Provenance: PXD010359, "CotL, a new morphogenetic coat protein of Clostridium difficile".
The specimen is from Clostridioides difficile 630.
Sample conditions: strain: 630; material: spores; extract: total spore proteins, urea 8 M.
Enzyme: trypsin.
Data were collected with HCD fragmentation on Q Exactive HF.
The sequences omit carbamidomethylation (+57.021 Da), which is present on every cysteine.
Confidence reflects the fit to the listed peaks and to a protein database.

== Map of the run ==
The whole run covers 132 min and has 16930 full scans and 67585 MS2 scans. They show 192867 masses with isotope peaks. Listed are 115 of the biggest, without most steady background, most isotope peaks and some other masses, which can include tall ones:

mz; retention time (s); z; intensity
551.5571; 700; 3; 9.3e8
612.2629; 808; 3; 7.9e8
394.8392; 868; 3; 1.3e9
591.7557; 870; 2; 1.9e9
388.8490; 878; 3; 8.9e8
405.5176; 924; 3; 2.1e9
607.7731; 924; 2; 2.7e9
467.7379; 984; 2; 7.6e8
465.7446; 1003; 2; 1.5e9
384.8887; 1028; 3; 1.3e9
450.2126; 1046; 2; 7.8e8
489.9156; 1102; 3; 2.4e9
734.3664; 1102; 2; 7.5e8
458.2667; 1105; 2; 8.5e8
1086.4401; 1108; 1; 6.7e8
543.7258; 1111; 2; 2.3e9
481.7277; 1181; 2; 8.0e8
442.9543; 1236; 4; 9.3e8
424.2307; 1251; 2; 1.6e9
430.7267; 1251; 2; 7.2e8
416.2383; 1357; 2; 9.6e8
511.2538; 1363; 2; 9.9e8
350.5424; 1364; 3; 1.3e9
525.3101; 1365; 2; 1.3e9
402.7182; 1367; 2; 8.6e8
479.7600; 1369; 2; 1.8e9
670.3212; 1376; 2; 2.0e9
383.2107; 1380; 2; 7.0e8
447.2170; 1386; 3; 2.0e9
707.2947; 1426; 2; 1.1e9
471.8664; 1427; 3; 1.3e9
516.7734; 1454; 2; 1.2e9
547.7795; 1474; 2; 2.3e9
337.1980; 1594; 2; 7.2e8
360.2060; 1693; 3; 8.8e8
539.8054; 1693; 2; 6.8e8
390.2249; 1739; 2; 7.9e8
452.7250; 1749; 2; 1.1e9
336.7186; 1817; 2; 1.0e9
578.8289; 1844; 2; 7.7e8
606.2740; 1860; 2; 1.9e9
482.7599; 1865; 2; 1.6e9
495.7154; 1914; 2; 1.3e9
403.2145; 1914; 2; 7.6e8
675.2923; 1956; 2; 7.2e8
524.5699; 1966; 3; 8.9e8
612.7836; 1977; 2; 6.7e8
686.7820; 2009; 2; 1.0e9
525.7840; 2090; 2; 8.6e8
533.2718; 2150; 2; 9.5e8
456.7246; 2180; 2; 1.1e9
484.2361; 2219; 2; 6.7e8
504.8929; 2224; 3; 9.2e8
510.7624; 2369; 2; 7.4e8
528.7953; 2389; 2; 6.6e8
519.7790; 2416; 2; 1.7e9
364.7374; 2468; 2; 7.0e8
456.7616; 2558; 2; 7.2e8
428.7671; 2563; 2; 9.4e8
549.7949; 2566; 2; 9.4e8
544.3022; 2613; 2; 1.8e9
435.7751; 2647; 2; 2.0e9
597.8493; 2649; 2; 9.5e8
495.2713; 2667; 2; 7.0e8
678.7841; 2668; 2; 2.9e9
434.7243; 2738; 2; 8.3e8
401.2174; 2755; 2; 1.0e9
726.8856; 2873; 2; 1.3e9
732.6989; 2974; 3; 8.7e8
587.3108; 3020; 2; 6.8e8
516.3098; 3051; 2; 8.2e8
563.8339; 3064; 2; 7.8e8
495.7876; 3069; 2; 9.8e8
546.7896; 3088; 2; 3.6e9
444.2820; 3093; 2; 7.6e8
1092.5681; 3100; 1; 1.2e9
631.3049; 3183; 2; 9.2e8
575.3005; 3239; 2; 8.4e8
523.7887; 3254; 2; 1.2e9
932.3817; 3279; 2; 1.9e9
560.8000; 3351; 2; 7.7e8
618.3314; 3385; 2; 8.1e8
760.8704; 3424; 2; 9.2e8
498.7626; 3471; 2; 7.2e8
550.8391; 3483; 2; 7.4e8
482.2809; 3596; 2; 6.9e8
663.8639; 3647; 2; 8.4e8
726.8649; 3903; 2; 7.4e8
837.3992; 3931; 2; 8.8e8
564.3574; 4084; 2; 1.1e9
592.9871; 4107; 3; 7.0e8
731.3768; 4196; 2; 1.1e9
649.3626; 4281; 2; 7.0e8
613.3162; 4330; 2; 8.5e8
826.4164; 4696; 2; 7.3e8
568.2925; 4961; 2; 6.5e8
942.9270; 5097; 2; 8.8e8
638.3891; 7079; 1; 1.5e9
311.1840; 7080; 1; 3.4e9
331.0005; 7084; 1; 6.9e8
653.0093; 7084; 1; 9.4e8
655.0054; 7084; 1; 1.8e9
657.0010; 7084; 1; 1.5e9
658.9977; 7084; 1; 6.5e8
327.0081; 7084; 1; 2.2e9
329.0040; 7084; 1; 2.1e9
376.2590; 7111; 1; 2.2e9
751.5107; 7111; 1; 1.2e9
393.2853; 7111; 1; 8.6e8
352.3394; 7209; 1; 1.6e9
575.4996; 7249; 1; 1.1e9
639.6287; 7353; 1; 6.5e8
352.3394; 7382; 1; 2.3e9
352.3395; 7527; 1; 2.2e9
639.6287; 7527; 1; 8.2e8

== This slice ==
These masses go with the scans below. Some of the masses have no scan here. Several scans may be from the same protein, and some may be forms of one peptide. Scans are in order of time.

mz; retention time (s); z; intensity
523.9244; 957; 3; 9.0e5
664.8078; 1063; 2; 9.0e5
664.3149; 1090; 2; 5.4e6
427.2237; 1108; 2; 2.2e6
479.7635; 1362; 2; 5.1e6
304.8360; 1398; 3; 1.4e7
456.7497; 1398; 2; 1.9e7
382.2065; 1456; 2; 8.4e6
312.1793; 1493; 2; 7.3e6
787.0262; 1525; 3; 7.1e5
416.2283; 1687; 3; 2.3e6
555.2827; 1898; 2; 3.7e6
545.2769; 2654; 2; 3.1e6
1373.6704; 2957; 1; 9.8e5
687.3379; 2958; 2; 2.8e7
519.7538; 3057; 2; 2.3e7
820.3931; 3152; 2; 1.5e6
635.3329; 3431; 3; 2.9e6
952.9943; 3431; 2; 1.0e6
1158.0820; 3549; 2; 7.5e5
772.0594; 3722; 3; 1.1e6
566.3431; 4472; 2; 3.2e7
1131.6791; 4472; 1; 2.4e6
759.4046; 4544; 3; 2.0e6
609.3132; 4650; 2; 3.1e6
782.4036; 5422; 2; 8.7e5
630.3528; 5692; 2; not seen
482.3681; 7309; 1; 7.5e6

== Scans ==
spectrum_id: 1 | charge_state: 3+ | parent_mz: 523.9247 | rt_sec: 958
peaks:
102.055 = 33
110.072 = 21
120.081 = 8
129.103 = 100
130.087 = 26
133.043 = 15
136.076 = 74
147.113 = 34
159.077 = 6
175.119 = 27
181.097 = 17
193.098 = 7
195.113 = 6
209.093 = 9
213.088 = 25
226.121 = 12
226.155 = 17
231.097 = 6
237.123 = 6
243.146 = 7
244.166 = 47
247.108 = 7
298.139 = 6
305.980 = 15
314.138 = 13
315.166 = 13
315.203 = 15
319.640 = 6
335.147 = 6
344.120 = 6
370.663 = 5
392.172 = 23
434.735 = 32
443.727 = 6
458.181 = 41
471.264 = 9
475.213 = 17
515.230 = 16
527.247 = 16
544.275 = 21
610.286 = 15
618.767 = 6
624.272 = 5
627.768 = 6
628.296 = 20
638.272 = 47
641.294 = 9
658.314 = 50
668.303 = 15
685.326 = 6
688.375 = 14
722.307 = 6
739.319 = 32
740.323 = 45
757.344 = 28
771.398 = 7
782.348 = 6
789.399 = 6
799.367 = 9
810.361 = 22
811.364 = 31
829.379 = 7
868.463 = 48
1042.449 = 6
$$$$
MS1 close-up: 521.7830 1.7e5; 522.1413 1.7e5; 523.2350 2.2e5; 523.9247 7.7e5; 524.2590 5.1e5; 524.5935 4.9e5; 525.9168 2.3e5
Identified fragments:
y1-H2O: 129.103
y1-NH3: 130.087
y1: 147.113
b2-NH3: 226.121
y2-H2O: 226.155
b2: 243.146
y2: 244.166
y3: 315.203
internal NND: 344.120
y5-NH3: 527.247
y5: 544.275
b11++: 628.296
y6-NH3: 641.294
y6: 658.314
b6-NH3: 668.303
b6: 685.326
y7: 771.398
b7-NH3: 782.348
b7: 799.367
Possible sequences:
  NKAQQDNINNDAPK (very high, 99%)

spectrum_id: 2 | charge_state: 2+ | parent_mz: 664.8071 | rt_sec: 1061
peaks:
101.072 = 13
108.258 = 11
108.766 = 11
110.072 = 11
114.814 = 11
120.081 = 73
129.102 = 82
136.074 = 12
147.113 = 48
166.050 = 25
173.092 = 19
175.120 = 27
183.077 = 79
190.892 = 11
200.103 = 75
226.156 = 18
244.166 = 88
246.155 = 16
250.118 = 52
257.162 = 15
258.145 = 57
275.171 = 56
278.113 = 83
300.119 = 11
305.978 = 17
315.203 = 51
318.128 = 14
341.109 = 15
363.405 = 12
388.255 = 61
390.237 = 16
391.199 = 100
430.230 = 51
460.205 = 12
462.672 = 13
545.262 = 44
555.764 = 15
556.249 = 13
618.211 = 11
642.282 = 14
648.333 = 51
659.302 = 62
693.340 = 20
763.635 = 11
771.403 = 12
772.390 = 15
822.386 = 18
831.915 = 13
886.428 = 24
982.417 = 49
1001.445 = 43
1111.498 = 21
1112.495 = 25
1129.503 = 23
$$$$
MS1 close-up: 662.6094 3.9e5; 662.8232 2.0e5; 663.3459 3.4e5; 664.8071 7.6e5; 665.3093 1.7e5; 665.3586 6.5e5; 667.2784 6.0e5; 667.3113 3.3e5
Relative to scan 1, the neutral mass is about 241.15 Da lighter. The peaks in common include scan 1's y1, y2 and y3.
Identified fragments:
Q immonium: 101.072
y1-H2O: 129.102
y1: 147.113
b2-NH3: 183.077
b2: 200.103
y2-H2O: 226.156
y2: 244.166
y3: 315.203
y4: 430.230
y5: 545.262
y10-H2O++: 556.249
y6: 659.302
y7: 772.390
y8: 886.428
y9: 1001.445
y10-H2O: 1111.498
y10-NH3: 1112.495
y10: 1129.503
Possible sequences:
  AQQDNINN(+0.98)DAPK (high, 95%)

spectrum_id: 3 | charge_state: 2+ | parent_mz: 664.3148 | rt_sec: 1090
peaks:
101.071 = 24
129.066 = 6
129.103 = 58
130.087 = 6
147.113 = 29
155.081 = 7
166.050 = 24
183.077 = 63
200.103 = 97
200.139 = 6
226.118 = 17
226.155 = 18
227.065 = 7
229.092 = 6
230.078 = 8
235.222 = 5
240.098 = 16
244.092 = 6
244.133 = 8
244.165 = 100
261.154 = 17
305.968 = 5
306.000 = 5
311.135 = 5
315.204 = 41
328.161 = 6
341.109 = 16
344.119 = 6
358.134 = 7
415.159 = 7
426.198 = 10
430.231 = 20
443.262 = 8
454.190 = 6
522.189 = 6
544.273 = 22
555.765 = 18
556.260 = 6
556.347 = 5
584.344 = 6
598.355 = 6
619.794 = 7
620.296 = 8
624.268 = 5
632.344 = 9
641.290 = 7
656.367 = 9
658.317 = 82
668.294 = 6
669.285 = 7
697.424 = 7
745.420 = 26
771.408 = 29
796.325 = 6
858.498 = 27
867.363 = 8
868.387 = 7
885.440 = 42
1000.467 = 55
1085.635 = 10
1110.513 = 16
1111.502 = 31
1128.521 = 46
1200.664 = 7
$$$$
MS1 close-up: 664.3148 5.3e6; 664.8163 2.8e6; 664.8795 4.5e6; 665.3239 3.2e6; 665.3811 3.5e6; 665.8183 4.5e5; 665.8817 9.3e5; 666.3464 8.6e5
Relative to scan 2, the neutral mass is about 0.98 Da lighter. Recurring here: scan 2's b2, y1, y2, y3 and y4. Moved by the same mass: that scan's y5 to 544.273, y6 to 658.317, y7 to 771.408, y8 to 885.440, y9 to 1000.467.
Identified fragments:
Q immonium: 101.071
y1-H2O: 129.103
y1-NH3: 130.087
y1: 147.113
b2-NH3: 183.077
b2: 200.103
y2-H2O: 226.155
internal NN: 229.092
internal DN: 230.078
internal QD: 244.092
y2: 244.165
b3-NH3: 311.135
y3: 315.204
b3: 328.161
internal NND: 344.119
internal QDN: 358.134
internal NNDA: 415.159
y4: 430.231
y5: 544.273
y10-H2O++: 555.765
y10-NH3++: 556.260
y11-H2O++: 619.794
y11-H2O++ M+1: 620.296
y6-NH3: 641.290
y6: 658.317
y7: 771.408
y8: 885.440
y9: 1000.467
y10-H2O: 1110.513
y10-NH3: 1111.502
y10: 1128.521
Possible sequences:
  AQQDNINNDAPK (very high, 99%)
Looks chimeric with: KDNIILNKENK (2+), giving y2 261.154, b5 584.344, b6 697.424, y6 745.420, y9 1085.635, y10 1200.664

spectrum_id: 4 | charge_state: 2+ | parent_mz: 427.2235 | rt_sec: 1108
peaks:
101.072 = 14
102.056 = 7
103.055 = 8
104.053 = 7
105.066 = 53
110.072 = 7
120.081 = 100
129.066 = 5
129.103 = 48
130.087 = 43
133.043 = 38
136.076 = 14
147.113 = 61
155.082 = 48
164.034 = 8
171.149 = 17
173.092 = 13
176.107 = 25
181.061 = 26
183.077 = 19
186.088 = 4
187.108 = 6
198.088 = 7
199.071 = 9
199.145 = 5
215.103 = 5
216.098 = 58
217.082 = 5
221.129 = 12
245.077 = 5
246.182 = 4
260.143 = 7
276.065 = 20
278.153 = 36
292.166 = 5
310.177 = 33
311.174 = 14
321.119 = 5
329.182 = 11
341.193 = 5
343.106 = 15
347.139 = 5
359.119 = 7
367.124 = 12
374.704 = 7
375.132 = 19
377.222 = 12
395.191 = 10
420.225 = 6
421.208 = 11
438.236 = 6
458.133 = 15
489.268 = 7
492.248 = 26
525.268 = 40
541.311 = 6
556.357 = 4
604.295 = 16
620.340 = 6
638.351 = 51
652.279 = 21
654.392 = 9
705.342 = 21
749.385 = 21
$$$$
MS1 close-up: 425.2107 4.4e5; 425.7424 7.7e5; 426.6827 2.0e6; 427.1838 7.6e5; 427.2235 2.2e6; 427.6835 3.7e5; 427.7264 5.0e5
Identified fragments:
Q immonium: 101.072
y1-H2O: 129.103
y1-NH3: 130.087
Y immonium: 136.076
y1: 147.113
b2-H2O: 198.088
b2-NH3: 199.071
b2: 216.098
y2-H2O: 292.166
y2: 310.177
b3-H2O: 311.174
b3: 329.182
y6-H2O++: 374.704
y3-H2O: 420.225
y3-NH3: 421.208
y3: 438.236
internal LSQY: 492.248
y4: 525.268
y5-H2O: 620.340
y5: 638.351
y6-NH3: 749.385
Possible sequences:
  SQLSQYK (very high, 99%)

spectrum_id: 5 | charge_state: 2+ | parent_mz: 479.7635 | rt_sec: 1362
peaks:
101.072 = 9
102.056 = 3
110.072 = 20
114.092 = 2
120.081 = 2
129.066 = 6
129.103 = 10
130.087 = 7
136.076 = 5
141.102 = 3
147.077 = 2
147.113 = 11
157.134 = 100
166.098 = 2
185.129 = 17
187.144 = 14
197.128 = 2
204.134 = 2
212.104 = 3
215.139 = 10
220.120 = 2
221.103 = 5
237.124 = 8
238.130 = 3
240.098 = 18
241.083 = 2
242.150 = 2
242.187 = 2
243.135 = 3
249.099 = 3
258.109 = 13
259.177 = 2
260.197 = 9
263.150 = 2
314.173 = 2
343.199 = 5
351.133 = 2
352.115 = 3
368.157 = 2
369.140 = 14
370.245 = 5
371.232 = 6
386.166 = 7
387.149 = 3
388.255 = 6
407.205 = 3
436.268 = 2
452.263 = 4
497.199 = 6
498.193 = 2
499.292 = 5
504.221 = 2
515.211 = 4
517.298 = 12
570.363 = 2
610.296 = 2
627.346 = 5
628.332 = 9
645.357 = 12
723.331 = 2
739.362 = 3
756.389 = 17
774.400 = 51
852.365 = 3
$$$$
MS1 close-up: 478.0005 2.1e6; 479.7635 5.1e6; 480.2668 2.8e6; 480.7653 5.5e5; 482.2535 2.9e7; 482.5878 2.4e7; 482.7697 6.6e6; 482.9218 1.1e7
Identified fragments:
Q immonium: 101.072
E immonium: 102.056
y1-H2O: 129.103
y1-NH3: 130.087
y1: 147.113
a2: 157.134
b2: 185.129
internal IE-CO: 215.139
internal EQ-H2O: 240.098
internal QL: 242.150
y2-H2O: 242.187
internal IE: 243.135
internal EQ: 258.109
y2: 260.197
b3: 314.173
internal QEQ-H2O: 368.157
internal EQE-H2O: 369.140
y3-H2O: 370.245
y3-NH3: 371.232
internal QEQ: 386.166
internal EQE: 387.149
y3: 388.255
y4-H2O: 499.292
internal EQEQ: 515.211
y4: 517.298
y5-H2O: 627.346
y5-NH3: 628.332
y5: 645.357
y6-H2O: 756.389
y6: 774.400
Possible sequences:
  AIEQEQLK (very high, 99%)

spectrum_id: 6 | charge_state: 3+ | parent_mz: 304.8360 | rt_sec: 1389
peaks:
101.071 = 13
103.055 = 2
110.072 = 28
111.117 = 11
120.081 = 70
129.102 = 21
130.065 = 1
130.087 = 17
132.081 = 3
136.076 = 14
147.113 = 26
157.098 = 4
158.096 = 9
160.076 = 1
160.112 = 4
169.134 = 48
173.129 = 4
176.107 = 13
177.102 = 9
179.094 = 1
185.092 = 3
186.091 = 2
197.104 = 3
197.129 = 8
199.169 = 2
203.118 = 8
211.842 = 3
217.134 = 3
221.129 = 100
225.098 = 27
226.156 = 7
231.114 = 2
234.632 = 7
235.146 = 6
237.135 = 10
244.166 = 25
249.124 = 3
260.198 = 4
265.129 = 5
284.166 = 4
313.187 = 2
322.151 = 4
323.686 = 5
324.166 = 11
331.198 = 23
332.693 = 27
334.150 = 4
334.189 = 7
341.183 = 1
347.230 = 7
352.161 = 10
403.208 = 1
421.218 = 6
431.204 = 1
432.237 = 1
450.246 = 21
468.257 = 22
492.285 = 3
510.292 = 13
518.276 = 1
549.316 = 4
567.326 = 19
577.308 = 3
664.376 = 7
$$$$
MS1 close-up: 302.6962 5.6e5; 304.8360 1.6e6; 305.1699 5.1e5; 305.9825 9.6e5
Identified fragments:
H immonium: 110.072
F immonium: 120.081
y1-H2O: 129.102
y1-NH3: 130.087
y1: 147.113
y3-H2O++: 157.098
internal PV-CO: 169.134
internal SP: 185.092
internal HS-CO: 197.104
internal PV: 197.129
a2: 221.129
internal HS: 225.098
y2-H2O: 226.156
b2-H2O: 231.114
y4++: 234.632
internal VH: 237.135
y2: 244.166
b2: 249.124
y5++: 284.166
y3-H2O: 313.187
internal HSP: 322.151
y6-H2O++: 323.686
internal VHS: 324.166
y3: 331.198
y6++: 332.693
internal PVH: 334.189
internal PVHS: 421.218
y4-H2O: 450.246
y4: 468.257
internal PVHSP: 518.276
y5-H2O: 549.316
y5: 567.326
y6: 664.376
Possible sequences:
  TFPVHSPK (very high, 99%)

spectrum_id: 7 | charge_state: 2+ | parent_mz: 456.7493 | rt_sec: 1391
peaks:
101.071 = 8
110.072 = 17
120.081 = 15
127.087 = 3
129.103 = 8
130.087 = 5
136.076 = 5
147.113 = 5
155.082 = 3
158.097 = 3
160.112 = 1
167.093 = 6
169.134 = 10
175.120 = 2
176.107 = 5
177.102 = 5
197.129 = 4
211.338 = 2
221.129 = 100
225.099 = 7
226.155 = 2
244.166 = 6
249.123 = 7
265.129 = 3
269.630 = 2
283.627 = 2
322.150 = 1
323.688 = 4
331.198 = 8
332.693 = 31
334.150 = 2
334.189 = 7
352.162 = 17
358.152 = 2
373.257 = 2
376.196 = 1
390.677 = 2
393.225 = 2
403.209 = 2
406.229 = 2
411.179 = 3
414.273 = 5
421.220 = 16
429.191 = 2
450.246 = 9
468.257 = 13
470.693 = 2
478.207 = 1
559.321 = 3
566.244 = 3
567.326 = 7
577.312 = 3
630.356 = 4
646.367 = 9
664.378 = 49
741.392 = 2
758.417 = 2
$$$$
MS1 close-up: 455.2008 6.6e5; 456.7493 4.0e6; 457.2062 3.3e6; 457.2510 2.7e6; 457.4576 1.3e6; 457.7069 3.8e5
Same neutral mass as scan 6, in a different charge state and at about the same time. The peaks in common include that scan's b2, y1, y2, y3, y4, y5, y6 and y6++.
Identified fragments:
H immonium: 110.072
F immonium: 120.081
y1-H2O: 129.103
y1-NH3: 130.087
y1: 147.113
internal PV-CO: 169.134
internal PV: 197.129
a2: 221.129
internal HS: 225.099
y2-H2O: 226.155
y2: 244.166
b2: 249.123
internal HSP: 322.150
y6-H2O++: 323.688
y3: 331.198
y6++: 332.693
internal PVH: 334.189
y7++: 406.229
internal PVHS: 421.220
y4-H2O: 450.246
y4: 468.257
y5: 567.326
y6-H2O: 646.367
y6: 664.378
Possible sequences:
  TFPVHSPK (very high, 99%)

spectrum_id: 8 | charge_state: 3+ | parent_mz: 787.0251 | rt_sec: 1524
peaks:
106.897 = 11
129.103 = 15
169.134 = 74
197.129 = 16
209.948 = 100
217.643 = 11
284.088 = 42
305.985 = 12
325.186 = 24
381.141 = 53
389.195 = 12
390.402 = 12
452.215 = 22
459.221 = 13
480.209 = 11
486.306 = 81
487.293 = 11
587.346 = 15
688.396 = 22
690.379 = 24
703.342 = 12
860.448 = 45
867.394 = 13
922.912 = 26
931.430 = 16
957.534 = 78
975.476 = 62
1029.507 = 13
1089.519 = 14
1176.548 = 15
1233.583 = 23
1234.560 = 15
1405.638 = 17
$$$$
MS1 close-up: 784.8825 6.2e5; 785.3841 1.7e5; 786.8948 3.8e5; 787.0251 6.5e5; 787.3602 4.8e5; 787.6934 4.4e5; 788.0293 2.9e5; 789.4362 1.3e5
Identified fragments:
y1-H2O: 129.103
internal PV-CO: 169.134
internal PV: 197.129
b3-H2O: 284.088
internal PVQ: 325.186
b4-H2O: 381.141
b5-H2O: 480.209
y4: 486.306
y5: 587.346
y6: 688.396
y14++: 703.342
y8: 860.448
y18++: 867.394
y19-NH3++: 922.912
y19++: 931.430
y9: 975.476
y21++: 1029.507
y10: 1089.519
y11: 1176.548
y12: 1233.583
y14: 1405.638
Possible sequences:
  EGDPVQGDGVTAGSNN(+0.98)GDTTPNKK (very high, 98%)

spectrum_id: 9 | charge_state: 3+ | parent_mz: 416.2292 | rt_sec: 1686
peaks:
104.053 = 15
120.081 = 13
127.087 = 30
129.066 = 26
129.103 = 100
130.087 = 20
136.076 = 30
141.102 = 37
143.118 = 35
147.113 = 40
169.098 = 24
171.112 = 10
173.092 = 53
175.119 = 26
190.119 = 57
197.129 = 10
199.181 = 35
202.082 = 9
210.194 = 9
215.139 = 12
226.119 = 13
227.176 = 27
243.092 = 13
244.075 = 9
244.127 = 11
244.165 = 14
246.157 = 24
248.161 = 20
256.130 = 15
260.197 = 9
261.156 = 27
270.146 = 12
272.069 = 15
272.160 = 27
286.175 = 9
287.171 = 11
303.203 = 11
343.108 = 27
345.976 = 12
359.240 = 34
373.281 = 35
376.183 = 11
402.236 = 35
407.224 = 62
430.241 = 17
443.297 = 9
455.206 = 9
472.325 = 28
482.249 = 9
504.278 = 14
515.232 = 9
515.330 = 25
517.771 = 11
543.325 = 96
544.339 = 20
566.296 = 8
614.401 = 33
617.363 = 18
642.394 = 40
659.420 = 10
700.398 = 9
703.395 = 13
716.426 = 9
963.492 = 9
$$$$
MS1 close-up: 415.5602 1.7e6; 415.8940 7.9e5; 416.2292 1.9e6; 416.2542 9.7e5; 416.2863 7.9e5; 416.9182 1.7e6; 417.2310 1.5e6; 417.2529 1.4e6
Identified fragments:
y1-H2O: 129.103
y1-NH3: 130.087
y1: 147.113
y2-NH3: 244.127
y2: 261.156
y3: 376.183
y8++: 482.249
y4: 504.278
y9++: 517.771
y10++: 566.296
y5: 617.363
y6: 716.426
y8: 963.492
Possible sequences:
  IPASCVLKDNK at M+2 (high, 90%)

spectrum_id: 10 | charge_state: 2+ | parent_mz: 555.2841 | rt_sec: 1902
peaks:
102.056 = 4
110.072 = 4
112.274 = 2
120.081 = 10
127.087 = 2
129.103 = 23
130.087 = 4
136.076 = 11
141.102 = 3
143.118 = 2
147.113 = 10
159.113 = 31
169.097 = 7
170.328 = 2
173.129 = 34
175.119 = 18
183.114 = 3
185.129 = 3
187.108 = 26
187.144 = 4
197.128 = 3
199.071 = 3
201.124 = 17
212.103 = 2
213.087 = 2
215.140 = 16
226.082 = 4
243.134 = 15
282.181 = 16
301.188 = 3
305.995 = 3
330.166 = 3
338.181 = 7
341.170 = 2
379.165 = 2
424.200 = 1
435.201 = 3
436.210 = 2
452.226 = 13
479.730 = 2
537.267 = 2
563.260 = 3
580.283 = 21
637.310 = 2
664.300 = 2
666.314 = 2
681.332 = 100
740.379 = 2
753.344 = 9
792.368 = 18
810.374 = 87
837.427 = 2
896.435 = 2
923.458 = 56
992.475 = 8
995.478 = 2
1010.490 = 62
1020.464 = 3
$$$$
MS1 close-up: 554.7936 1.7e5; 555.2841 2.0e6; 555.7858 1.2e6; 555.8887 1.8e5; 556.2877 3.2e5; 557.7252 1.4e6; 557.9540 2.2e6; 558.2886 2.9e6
Identified fragments:
E immonium: 102.056
Y immonium: 136.076
a2: 159.113
b2-H2O: 169.097
internal SL-CO: 173.129
y1: 175.119
internal SL-H2O: 183.114
b2: 187.108
internal SL: 201.124
internal LE-CO: 215.140
internal LE: 243.134
b3-H2O: 282.181
internal SLE: 330.166
y2: 338.181
y5++: 341.170
y3-NH3: 435.201
y3: 452.226
y4-NH3: 563.260
y4: 580.283
y5-NH3: 664.300
y5: 681.332
y6-H2O: 792.368
y6: 810.374
y7: 923.458
y8-H2O: 992.475
y8: 1010.490
Possible sequences:
  VSLETQNYR (very high, 99%)

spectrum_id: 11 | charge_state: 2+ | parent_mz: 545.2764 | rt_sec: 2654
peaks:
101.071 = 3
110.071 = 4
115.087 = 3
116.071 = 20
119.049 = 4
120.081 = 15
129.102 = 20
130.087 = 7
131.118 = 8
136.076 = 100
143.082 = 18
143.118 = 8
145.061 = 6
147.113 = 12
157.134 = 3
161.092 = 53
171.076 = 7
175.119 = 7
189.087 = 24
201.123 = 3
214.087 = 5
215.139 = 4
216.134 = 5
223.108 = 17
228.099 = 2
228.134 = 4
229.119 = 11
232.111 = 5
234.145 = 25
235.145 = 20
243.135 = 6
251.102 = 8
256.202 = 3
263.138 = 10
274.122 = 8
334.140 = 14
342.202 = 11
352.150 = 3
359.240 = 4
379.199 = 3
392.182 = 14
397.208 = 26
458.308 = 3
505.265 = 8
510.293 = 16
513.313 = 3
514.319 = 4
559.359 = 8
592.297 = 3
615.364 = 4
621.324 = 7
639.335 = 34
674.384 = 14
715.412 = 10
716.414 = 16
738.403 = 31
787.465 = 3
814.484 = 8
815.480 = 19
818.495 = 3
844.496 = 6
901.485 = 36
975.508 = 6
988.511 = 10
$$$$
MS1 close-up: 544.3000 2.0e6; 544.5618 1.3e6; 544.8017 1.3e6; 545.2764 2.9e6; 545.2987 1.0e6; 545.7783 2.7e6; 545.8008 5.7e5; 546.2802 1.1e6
Identified fragments:
y1-H2O: 129.102
y1-NH3: 130.087
Y immonium: 136.076
y1: 147.113
a2: 161.092
b2-H2O: 171.076
b2: 189.087
internal VE-CO: 201.123
internal EL-CO: 215.139
y2-H2O: 216.134
internal SY-CO: 223.108
internal VE: 229.119
y2: 234.145
internal YV-CO: 235.145
internal EL: 243.135
internal SY: 251.102
internal YV: 263.138
b3-H2O: 334.140
internal VEL: 342.202
b3: 352.150
y3-H2O: 379.199
internal YVE: 392.182
y3: 397.208
internal YVEL: 505.265
y4: 510.293
y5-H2O: 621.324
y5: 639.335
y6: 738.403
Possible sequences:
  TSYVELYSK (very high, 99%)

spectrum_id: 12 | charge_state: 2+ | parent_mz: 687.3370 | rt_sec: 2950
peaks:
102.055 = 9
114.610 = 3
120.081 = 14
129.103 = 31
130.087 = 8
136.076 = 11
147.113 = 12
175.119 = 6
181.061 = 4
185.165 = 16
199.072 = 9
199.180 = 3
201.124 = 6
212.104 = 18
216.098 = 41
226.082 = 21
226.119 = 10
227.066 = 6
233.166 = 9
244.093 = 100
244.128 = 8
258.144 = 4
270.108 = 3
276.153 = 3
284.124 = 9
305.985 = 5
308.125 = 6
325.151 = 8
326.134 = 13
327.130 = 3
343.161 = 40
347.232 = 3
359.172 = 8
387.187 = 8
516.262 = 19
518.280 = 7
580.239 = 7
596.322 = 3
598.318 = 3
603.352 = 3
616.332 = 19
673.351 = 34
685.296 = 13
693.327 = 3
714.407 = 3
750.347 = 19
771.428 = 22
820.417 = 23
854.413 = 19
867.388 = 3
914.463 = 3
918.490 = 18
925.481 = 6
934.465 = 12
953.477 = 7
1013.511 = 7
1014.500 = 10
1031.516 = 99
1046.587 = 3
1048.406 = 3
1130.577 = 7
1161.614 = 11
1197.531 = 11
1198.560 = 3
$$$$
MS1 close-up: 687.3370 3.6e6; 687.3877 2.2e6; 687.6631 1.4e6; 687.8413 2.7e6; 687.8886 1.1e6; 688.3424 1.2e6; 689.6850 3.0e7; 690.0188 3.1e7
Identified fragments:
E immonium: 102.055
F immonium: 120.081
y1-H2O: 129.103
y1-NH3: 130.087
y1: 147.113
internal TV: 201.124
internal PN: 212.104
a2: 216.098
b2-H2O: 226.082
b2-NH3: 227.066
b2: 244.093
internal PGD: 270.108
b3-H2O: 325.151
b3-NH3: 326.134
internal GPGD: 327.130
b3: 343.161
y3: 347.232
internal PNF: 359.172
y10++: 516.262
y6-H2O: 598.318
y6: 616.332
y7: 673.351
y8: 820.417
y9: 934.465
y10-H2O: 1013.511
y10: 1031.516
y11: 1130.577
Possible sequences:
  NEVPNFGPGDTVK (very high, 99%)
Looks chimeric with: IVDKFGPVIEEK (2+), giving y2 276.153, y4 518.280, b5 603.352, y6 714.407, y7 771.428, y8 918.490, y9 1046.587, y10 1161.614

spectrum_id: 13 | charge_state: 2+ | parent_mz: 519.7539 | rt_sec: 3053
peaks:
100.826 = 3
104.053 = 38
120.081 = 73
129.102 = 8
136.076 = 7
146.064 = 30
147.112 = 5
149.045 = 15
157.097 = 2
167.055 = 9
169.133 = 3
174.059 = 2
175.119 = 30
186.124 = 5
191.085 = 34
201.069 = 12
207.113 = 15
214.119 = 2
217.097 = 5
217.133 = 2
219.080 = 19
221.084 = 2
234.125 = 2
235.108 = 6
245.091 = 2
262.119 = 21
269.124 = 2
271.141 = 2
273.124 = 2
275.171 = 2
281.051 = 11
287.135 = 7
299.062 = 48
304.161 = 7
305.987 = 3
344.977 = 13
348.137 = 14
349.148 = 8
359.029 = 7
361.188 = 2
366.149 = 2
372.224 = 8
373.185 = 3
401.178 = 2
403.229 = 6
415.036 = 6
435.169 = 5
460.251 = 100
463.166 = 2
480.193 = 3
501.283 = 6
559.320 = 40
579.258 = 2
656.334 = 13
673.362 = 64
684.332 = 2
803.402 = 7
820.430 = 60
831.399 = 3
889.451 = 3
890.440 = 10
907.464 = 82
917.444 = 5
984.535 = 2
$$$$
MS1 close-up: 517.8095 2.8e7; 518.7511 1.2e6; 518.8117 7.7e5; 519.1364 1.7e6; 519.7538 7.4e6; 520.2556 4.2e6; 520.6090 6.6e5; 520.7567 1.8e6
Identified fragments:
M immonium: 104.053
F immonium: 120.081
internal VG-CO: 129.102
internal VG: 157.097
y1: 175.119
internal NV-CO: 186.124
a2: 191.085
b2-H2O: 201.069
internal SF-CO: 207.113
internal NV: 214.119
internal SF-H2O: 217.097
b2: 219.080
internal FN-CO: 234.125
internal SF: 235.108
internal FN: 262.119
internal NVG: 271.141
y2-NH3: 287.135
y2: 304.161
b3-H2O: 348.137
internal SFN: 349.148
internal FNV: 361.188
b3: 366.149
y3: 403.229
y4: 460.251
b4-NH3: 463.166
b4: 480.193
y5: 559.320
b5: 579.258
y6-NH3: 656.334
y6: 673.362
y7-NH3: 803.402
y7: 820.430
y8-H2O: 889.451
y8-NH3: 890.440
y8: 907.464
Possible sequences:
  MSFNVGVER (very high, 99%)

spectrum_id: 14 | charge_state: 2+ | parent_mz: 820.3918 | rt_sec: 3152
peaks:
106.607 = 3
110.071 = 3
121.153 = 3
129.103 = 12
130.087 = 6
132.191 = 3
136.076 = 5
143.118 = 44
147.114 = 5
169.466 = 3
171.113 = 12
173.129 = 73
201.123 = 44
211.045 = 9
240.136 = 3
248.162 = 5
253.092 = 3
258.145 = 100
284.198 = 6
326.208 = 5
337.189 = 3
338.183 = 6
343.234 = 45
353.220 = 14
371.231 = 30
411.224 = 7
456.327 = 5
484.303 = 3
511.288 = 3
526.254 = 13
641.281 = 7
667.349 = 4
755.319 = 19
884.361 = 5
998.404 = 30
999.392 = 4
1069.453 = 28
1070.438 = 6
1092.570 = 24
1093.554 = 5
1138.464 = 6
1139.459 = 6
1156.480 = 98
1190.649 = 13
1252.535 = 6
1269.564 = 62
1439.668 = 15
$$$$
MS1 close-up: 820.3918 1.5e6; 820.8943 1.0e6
Identified fragments:
y1-H2O: 129.103
y1-NH3: 130.087
Y immonium: 136.076
internal IG-CO: 143.118
y1: 147.114
internal IG: 171.113
a2: 173.129
b2: 201.123
b3-H2O: 240.136
y2: 248.162
b3: 258.145
internal IGI: 284.198
a4: 343.234
b4-H2O: 353.220
b4: 371.231
y3: 411.224
y4: 526.254
y5: 641.281
y6: 755.319
y7: 884.361
y8: 998.404
y9: 1069.453
y10-H2O: 1138.464
y10-NH3: 1139.459
y10: 1156.480
y11-NH3: 1252.535
y11: 1269.564
y13: 1439.668
Possible sequences:
  SIGIISANENDDYTK (very high, 99%)

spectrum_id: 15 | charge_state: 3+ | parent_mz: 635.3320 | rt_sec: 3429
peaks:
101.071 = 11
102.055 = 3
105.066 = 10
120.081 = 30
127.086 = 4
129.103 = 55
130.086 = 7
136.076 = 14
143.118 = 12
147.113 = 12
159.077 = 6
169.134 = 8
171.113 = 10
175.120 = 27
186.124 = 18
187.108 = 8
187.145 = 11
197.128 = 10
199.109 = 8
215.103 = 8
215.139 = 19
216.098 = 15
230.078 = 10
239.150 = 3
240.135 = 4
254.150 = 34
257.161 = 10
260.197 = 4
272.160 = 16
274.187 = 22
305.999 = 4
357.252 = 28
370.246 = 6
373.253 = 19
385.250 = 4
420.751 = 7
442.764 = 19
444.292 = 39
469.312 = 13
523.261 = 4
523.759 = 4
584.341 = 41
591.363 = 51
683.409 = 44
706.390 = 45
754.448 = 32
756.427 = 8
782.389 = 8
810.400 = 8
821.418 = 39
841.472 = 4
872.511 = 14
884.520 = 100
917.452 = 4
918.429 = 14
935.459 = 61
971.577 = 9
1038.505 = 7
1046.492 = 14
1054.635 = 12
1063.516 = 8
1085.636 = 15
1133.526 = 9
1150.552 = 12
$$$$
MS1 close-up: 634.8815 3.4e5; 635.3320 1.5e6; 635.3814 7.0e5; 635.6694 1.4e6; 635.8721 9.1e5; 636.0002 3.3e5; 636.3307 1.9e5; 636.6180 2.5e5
Identified fragments:
Q immonium: 101.071
F immonium: 120.081
internal VA-CO: 143.118
internal AS: 159.077
internal VA: 171.113
y1: 175.120
internal VD-CO: 187.108
internal VD: 215.103
internal SQ: 216.098
internal ND: 230.078
b2-H2O: 239.150
b2-NH3: 240.135
b2: 257.161
y2: 274.187
b3: 370.246
y3: 373.253
y4: 444.292
b4: 469.312
y9-H2O++: 523.261
y9-H2O++ M+1: 523.759
b5: 584.341
y5: 591.363
b6: 683.409
y6: 706.390
b7: 754.448
y7: 821.418
b8: 841.472
y8-H2O: 917.452
y8-NH3: 918.429
y8: 935.459
y9-NH3: 1046.492
y9: 1063.516
y10-NH3: 1133.526
y10: 1150.552
Possible sequences:
  KQIVDVASQNDDFAVVR (very high, 99%)

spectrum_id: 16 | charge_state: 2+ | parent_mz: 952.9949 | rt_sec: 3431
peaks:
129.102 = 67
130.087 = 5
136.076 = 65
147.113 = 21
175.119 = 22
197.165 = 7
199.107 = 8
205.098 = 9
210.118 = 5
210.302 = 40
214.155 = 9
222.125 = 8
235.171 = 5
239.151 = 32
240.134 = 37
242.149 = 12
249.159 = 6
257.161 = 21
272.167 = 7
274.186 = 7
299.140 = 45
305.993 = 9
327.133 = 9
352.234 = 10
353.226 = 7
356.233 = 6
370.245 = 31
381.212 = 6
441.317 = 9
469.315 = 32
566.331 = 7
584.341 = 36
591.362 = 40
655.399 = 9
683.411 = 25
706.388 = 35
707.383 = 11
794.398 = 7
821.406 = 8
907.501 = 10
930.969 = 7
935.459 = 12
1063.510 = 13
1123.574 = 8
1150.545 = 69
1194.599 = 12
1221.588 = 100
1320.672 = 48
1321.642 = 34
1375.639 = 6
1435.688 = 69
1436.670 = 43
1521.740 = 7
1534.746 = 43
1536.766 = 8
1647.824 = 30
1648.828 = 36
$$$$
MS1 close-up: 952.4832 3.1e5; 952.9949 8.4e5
Identified fragments:
y1: 175.119
internal QI-CO: 214.155
b2-H2O: 239.151
b2-NH3: 240.134
internal QI: 242.149
b2: 257.161
y2: 274.186
b3-H2O: 352.234
y3-NH3: 356.233
b3: 370.245
a4: 441.317
b4: 469.315
b5-H2O: 566.331
b5: 584.341
y5: 591.362
b6: 683.411
y6: 706.388
y7: 821.406
y8: 935.459
y9: 1063.510
y10: 1150.545
y11: 1221.588
y12: 1320.672
y13: 1435.688
y14: 1534.746
y15: 1647.824
y15 M+1: 1648.828
Possible sequences:
  KQIVDVASQNDDFAVVR at M+1 (very high, 99%)

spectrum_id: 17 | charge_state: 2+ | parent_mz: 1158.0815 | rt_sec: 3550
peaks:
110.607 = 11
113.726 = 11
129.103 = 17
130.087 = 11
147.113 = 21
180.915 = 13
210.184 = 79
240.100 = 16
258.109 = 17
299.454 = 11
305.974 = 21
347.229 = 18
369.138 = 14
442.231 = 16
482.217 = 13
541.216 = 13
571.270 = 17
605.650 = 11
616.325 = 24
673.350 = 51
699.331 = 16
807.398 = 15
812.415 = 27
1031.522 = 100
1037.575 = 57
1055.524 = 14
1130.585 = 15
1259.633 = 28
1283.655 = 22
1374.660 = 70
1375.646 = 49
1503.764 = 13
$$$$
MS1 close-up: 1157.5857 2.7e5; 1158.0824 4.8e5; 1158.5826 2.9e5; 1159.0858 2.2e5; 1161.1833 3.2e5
Identified fragments:
y1-H2O: 129.103
y1-NH3: 130.087
y1: 147.113
internal EQ-H2O: 240.100
internal EQ: 258.109
y3: 347.229
b4: 442.231
b5: 571.270
y6: 616.325
y7: 673.350
b6: 699.331
b7: 812.415
y10: 1031.522
b9: 1055.524
y11: 1130.585
y12: 1259.633
b11: 1283.655
y13: 1374.660
Possible sequences:
  AIEQEQLKN(+0.98)EVPNFGPGDTVK at M+1 (high, 90%)

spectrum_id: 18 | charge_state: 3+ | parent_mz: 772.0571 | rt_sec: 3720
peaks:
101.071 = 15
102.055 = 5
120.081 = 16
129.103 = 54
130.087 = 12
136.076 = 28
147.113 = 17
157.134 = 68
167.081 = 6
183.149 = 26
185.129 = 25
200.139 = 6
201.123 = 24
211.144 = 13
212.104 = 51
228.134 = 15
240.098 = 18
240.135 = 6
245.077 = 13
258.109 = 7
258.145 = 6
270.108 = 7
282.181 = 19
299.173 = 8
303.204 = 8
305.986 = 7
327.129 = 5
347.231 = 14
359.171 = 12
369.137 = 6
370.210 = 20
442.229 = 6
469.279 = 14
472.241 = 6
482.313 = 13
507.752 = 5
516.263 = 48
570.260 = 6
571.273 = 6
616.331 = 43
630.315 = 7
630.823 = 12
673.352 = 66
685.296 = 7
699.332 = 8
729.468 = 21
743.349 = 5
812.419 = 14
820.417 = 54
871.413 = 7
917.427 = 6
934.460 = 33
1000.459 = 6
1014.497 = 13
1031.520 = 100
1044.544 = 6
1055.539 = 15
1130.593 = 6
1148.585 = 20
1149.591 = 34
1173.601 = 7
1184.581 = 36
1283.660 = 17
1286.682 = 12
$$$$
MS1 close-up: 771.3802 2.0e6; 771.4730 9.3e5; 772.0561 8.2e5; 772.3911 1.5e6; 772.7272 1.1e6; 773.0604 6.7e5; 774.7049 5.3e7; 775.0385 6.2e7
Compared with scan 12, the neutral mass is about 940.49 Da heavier. The peaks in common include that scan's y3, y6, y7, y8, y9, y10, y10++ and y11. Shifted by that mass: that scan's b2 to 1184.581 (b10 here), b3 to 1283.660 (b11 here).
Identified fragments:
Q immonium: 101.071
E immonium: 102.055
F immonium: 120.081
y1-H2O: 129.103
y1-NH3: 130.087
y1: 147.113
a2: 157.134
b2: 185.129
internal TV: 201.123
internal PN: 212.104
internal EQ-H2O: 240.098
internal N(+0.98)E: 245.077
internal EQ: 258.109
internal PGD: 270.108
internal GPGD: 327.129
y3: 347.231
internal PNF: 359.171
b4: 442.229
internal KN(+0.98)EV: 472.241
y10-NH3++: 507.752
y10++: 516.263
b5: 571.273
y6: 616.331
y12++: 630.315
y7: 673.352
b6: 699.332
b7: 812.419
y8: 820.417
y9: 934.460
y10-NH3: 1014.497
y10: 1031.520
b9: 1055.539
y11: 1130.593
b10: 1184.581
b11: 1283.660
Possible sequences:
  AIEQEQLKN(+0.98)EVPNFGPGDTVK (high, 95%)

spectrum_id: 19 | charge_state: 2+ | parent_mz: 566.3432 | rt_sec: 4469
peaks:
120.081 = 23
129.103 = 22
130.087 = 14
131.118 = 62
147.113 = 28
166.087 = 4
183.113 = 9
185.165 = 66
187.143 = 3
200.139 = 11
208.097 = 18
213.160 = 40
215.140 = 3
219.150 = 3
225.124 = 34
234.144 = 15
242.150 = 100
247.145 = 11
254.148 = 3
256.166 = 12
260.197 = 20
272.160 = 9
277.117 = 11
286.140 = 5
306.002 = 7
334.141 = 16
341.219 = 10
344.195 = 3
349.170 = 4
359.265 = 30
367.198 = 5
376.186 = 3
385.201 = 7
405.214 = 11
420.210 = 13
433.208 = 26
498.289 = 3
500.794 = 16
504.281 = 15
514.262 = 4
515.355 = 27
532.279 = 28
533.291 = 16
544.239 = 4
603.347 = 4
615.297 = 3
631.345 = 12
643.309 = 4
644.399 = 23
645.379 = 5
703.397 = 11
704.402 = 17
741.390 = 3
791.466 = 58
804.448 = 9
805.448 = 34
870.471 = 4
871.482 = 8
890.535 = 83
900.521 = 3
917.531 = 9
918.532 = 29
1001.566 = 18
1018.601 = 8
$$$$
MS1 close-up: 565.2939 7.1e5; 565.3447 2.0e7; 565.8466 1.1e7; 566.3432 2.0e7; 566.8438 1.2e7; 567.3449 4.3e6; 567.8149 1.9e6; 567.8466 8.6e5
Identified fragments:
F immonium: 120.081
y1-H2O: 129.103
y1-NH3: 130.087
y1: 147.113
internal VL-CO: 185.165
internal VL: 213.160
internal VF-CO: 219.150
b2-NH3: 225.124
b2: 242.150
internal VF: 247.145
internal GVV: 256.166
y2: 260.197
internal FE: 277.117
internal EGV: 286.140
internal FEG: 334.141
b3: 341.219
y3: 359.265
internal VFE: 376.186
internal VFEG: 433.208
y9-H2O++: 500.794
y5: 515.355
y6: 644.399
y7: 791.466
y8: 890.535
y9-NH3: 1001.566
y9: 1018.601
Possible sequences:
  IQVFEGVVLK (very high, 99%)

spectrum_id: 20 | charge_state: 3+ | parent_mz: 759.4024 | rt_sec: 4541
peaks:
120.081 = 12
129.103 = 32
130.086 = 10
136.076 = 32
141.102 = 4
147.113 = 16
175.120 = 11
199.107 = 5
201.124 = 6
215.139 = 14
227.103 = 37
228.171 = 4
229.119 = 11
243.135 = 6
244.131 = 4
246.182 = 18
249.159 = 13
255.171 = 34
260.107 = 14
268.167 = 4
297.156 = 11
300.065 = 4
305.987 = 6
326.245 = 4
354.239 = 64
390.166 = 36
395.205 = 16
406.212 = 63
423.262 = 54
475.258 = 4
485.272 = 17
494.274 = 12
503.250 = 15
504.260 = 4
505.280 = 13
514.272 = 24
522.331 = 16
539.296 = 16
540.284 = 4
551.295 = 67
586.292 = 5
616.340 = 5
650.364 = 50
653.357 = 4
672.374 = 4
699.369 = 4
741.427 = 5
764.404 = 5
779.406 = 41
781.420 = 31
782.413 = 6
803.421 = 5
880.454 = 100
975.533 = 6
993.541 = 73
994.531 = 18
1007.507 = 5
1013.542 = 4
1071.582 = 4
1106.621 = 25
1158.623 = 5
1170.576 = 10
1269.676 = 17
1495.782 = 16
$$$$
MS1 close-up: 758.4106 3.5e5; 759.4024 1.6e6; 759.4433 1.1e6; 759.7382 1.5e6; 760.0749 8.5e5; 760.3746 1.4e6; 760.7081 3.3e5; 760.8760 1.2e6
Identified fragments:
Y immonium: 136.076
y1: 175.120
internal PE-CO: 199.107
internal EV-CO: 201.124
a2: 215.139
internal PE: 227.103
internal EV: 229.119
b2: 243.135
internal PAQ: 297.156
internal PEY: 390.166
y3: 395.205
b4: 485.272
y4: 494.274
internal PEYI: 503.250
b9++: 504.260
y5: 551.295
internal PEYIL: 616.340
y6: 650.364
b6: 653.357
b7-NH3: 764.404
y7: 779.406
b7: 781.420
y14-H2O++: 803.421
y8: 880.454
y9-H2O: 975.533
y9: 993.541
b9: 1007.507
y10: 1106.621
b10: 1170.576
y11: 1269.676
y13: 1495.782
Possible sequences:
  IEKNPAQPEYILTEVGVGYR (very high, 99%)

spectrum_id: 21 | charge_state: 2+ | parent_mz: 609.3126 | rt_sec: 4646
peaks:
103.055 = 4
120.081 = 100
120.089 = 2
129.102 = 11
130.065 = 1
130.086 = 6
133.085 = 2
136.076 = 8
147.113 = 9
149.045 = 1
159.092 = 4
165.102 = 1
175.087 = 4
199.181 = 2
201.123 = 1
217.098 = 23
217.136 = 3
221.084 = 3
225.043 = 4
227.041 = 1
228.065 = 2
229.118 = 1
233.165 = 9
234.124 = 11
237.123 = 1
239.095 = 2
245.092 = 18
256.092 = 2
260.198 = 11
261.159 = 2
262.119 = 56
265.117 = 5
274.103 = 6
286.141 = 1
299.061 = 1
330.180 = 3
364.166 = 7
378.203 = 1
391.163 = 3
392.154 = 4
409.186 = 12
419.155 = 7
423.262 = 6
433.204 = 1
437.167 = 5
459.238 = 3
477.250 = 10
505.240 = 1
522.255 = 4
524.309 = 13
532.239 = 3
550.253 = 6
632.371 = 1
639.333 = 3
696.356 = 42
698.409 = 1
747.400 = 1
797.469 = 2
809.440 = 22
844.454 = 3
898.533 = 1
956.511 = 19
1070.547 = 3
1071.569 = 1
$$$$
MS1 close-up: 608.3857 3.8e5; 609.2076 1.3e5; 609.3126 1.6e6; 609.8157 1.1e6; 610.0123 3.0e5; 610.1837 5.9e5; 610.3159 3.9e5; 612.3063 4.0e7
Identified fragments:
F immonium: 120.081
y1-H2O: 129.102
y1-NH3: 130.086
Y immonium: 136.076
y1: 147.113
internal FI-CO: 233.165
a2: 234.124
internal TY-CO: 237.123
b2-NH3: 245.092
internal GDT-H2O: 256.092
y2: 260.198
internal FI: 261.159
b2: 262.119
internal TY: 265.117
internal GDT: 274.103
internal IGD: 286.141
internal TYL: 378.203
b3-NH3: 392.154
b3: 409.186
y3: 423.262
internal GDTY: 437.167
b4-NH3: 505.240
y4: 524.309
y5: 639.333
y6: 696.356
y7: 809.440
y8: 956.511
y9: 1070.547
Possible sequences:
  FNFIGDTYLK (very high, 99%)

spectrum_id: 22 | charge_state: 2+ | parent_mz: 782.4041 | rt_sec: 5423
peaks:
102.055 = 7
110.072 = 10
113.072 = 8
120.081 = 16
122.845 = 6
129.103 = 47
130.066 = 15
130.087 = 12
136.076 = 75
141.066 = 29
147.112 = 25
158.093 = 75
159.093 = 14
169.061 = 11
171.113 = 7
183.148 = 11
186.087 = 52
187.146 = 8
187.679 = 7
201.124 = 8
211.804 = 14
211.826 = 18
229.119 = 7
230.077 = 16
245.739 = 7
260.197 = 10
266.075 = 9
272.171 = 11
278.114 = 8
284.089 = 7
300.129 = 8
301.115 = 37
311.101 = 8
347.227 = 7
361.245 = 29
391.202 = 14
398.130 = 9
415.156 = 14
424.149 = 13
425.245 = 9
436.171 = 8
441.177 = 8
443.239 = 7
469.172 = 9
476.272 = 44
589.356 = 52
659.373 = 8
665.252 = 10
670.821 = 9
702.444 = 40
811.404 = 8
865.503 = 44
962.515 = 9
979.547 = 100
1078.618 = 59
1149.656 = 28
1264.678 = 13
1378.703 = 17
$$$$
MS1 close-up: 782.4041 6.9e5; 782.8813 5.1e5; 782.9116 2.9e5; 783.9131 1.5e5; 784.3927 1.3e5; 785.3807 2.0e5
Identified fragments:
y1-H2O: 129.103
y1-NH3: 130.087
Y immonium: 136.076
y1: 147.112
a2: 158.093
b2-NH3: 169.061
internal AV: 171.113
b2: 186.087
internal ID-CO: 201.124
internal ID: 229.119
internal ND: 230.077
y2: 260.197
internal NY: 278.114
b3: 300.129
internal AND: 301.115
y3: 361.245
b4-NH3: 398.130
b4: 415.156
b5-NH3: 469.172
y4: 476.272
y5: 589.356
y6: 702.444
y7: 865.503
y8-NH3: 962.515
y8: 979.547
y9: 1078.618
y10: 1149.656
y11: 1264.678
Possible sequences:
  NANDAVNYIIDTLK (very high, 99%)

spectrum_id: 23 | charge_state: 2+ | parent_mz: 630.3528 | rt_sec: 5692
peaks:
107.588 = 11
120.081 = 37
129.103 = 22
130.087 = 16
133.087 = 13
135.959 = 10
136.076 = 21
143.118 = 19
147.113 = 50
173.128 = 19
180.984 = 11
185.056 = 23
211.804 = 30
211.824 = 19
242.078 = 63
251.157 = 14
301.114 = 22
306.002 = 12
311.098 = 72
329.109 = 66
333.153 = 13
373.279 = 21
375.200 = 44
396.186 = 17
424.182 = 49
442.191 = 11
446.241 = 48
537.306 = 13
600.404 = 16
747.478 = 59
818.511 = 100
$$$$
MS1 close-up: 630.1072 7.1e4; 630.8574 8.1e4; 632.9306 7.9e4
Identified fragments:
F immonium: 120.081
y1-H2O: 129.103
y1-NH3: 130.087
y1: 147.113
b2: 185.056
b3: 242.078
a4: 301.114
b4-H2O: 311.098
b4: 329.109
internal AFN: 333.153
y3: 373.279
internal FNI: 375.200
b5-H2O: 424.182
b5: 442.191
internal IAFN: 446.241
y5: 600.404
y6: 747.478
y7: 818.511
Possible sequences:
  SN(-17.03)GSIAFNIILK (moderate, 75%)

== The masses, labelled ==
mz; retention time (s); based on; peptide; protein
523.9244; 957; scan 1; NKAQQDNINNDAPK; Stage 0 sporulation protein A homolog (Q188W8)
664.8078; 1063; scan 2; AQQDNINN(+0.98)DAPK; Stage 0 sporulation protein A homolog (Q188W8)
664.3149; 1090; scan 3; AQQDNINNDAPK; Stage 0 sporulation protein A homolog (Q188W8)
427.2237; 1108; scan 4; SQLSQYK; ABC-type transport system, permease (Q18C49)
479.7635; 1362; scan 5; AIEQEQLK; rplS
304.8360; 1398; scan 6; TFPVHSPK; rplS
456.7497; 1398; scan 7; TFPVHSPK; rplS
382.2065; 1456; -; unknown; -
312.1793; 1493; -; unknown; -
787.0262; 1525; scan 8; EGDPVQGDGVTAGSNN(+0.98)GDTTPNKK; ABC-type transport system, permease (Q18C49)
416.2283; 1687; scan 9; IPASCVLKDNK at M+2; ABC-type transport system, permease (Q18C49)
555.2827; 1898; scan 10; VSLETQNYR; Stage 0 sporulation protein A homolog (Q188W8)
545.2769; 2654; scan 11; TSYVELYSK; Copper transporter (Q18B78)
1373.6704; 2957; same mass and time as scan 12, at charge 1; NEVPNFGPGDTVK; rplS
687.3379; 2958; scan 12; NEVPNFGPGDTVK; rplS
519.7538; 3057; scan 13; MSFNVGVER; rplS
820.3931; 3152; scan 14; SIGIISANENDDYTK; Copper transporter (Q18B78)
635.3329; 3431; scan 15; KQIVDVASQNDDFAVVR; ABC-type transport system, permease (Q18C49)
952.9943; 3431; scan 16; KQIVDVASQNDDFAVVR at M+1; ABC-type transport system, permease (Q18C49)
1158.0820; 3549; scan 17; AIEQEQLKN(+0.98)EVPNFGPGDTVK at M+1; rplS
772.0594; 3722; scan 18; AIEQEQLKN(+0.98)EVPNFGPGDTVK; rplS
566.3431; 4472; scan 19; IQVFEGVVLK; rplS
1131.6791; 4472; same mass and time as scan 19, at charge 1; IQVFEGVVLK; rplS
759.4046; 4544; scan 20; IEKNPAQPEYILTEVGVGYR; Stage 0 sporulation protein A homolog (Q188W8)
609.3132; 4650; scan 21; FNFIGDTYLK; Copper transporter (Q18B78)
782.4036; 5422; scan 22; NANDAVNYIIDTLK; Copper transporter (Q18B78)
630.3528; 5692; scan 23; SN(-17.03)GSIAFNIILK (uncertain); Copper transporter (Q18B78), if the peptide is right
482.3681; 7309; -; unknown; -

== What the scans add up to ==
- Scans 1, 2, 3, 10 and 20: 4 peptides of Stage 0 sporulation protein A homolog (CD630_05210, Q188W8). These scans cover residues 22-30, 122-135 and 211-230 of its 234 residues.
- Scans 4, 8, 9, 15 and 16: 4 peptides of ABC-type transport system, permease (CD630_15290, Q18C49). These scans cover residues 150-156, 318-328, 342-358 and 377-400 of its 409 residues.
- Scans 5, 6, 7, 12, 13, 17, 18 and 19: 6 peptides of Large ribosomal subunit protein bL19 (rplS, Q18BC1). These scans cover residues 7-27, 40-49 and 64-80 of its 116 residues.
- Scans 11, 14, 21 and 22: 4 peptides of Copper transporter (CD630_12160, Q18B78). These scans cover residues 94-108, 150-163, 182-191 and 238-246 of its 291 residues. Scan 23 may belong here too.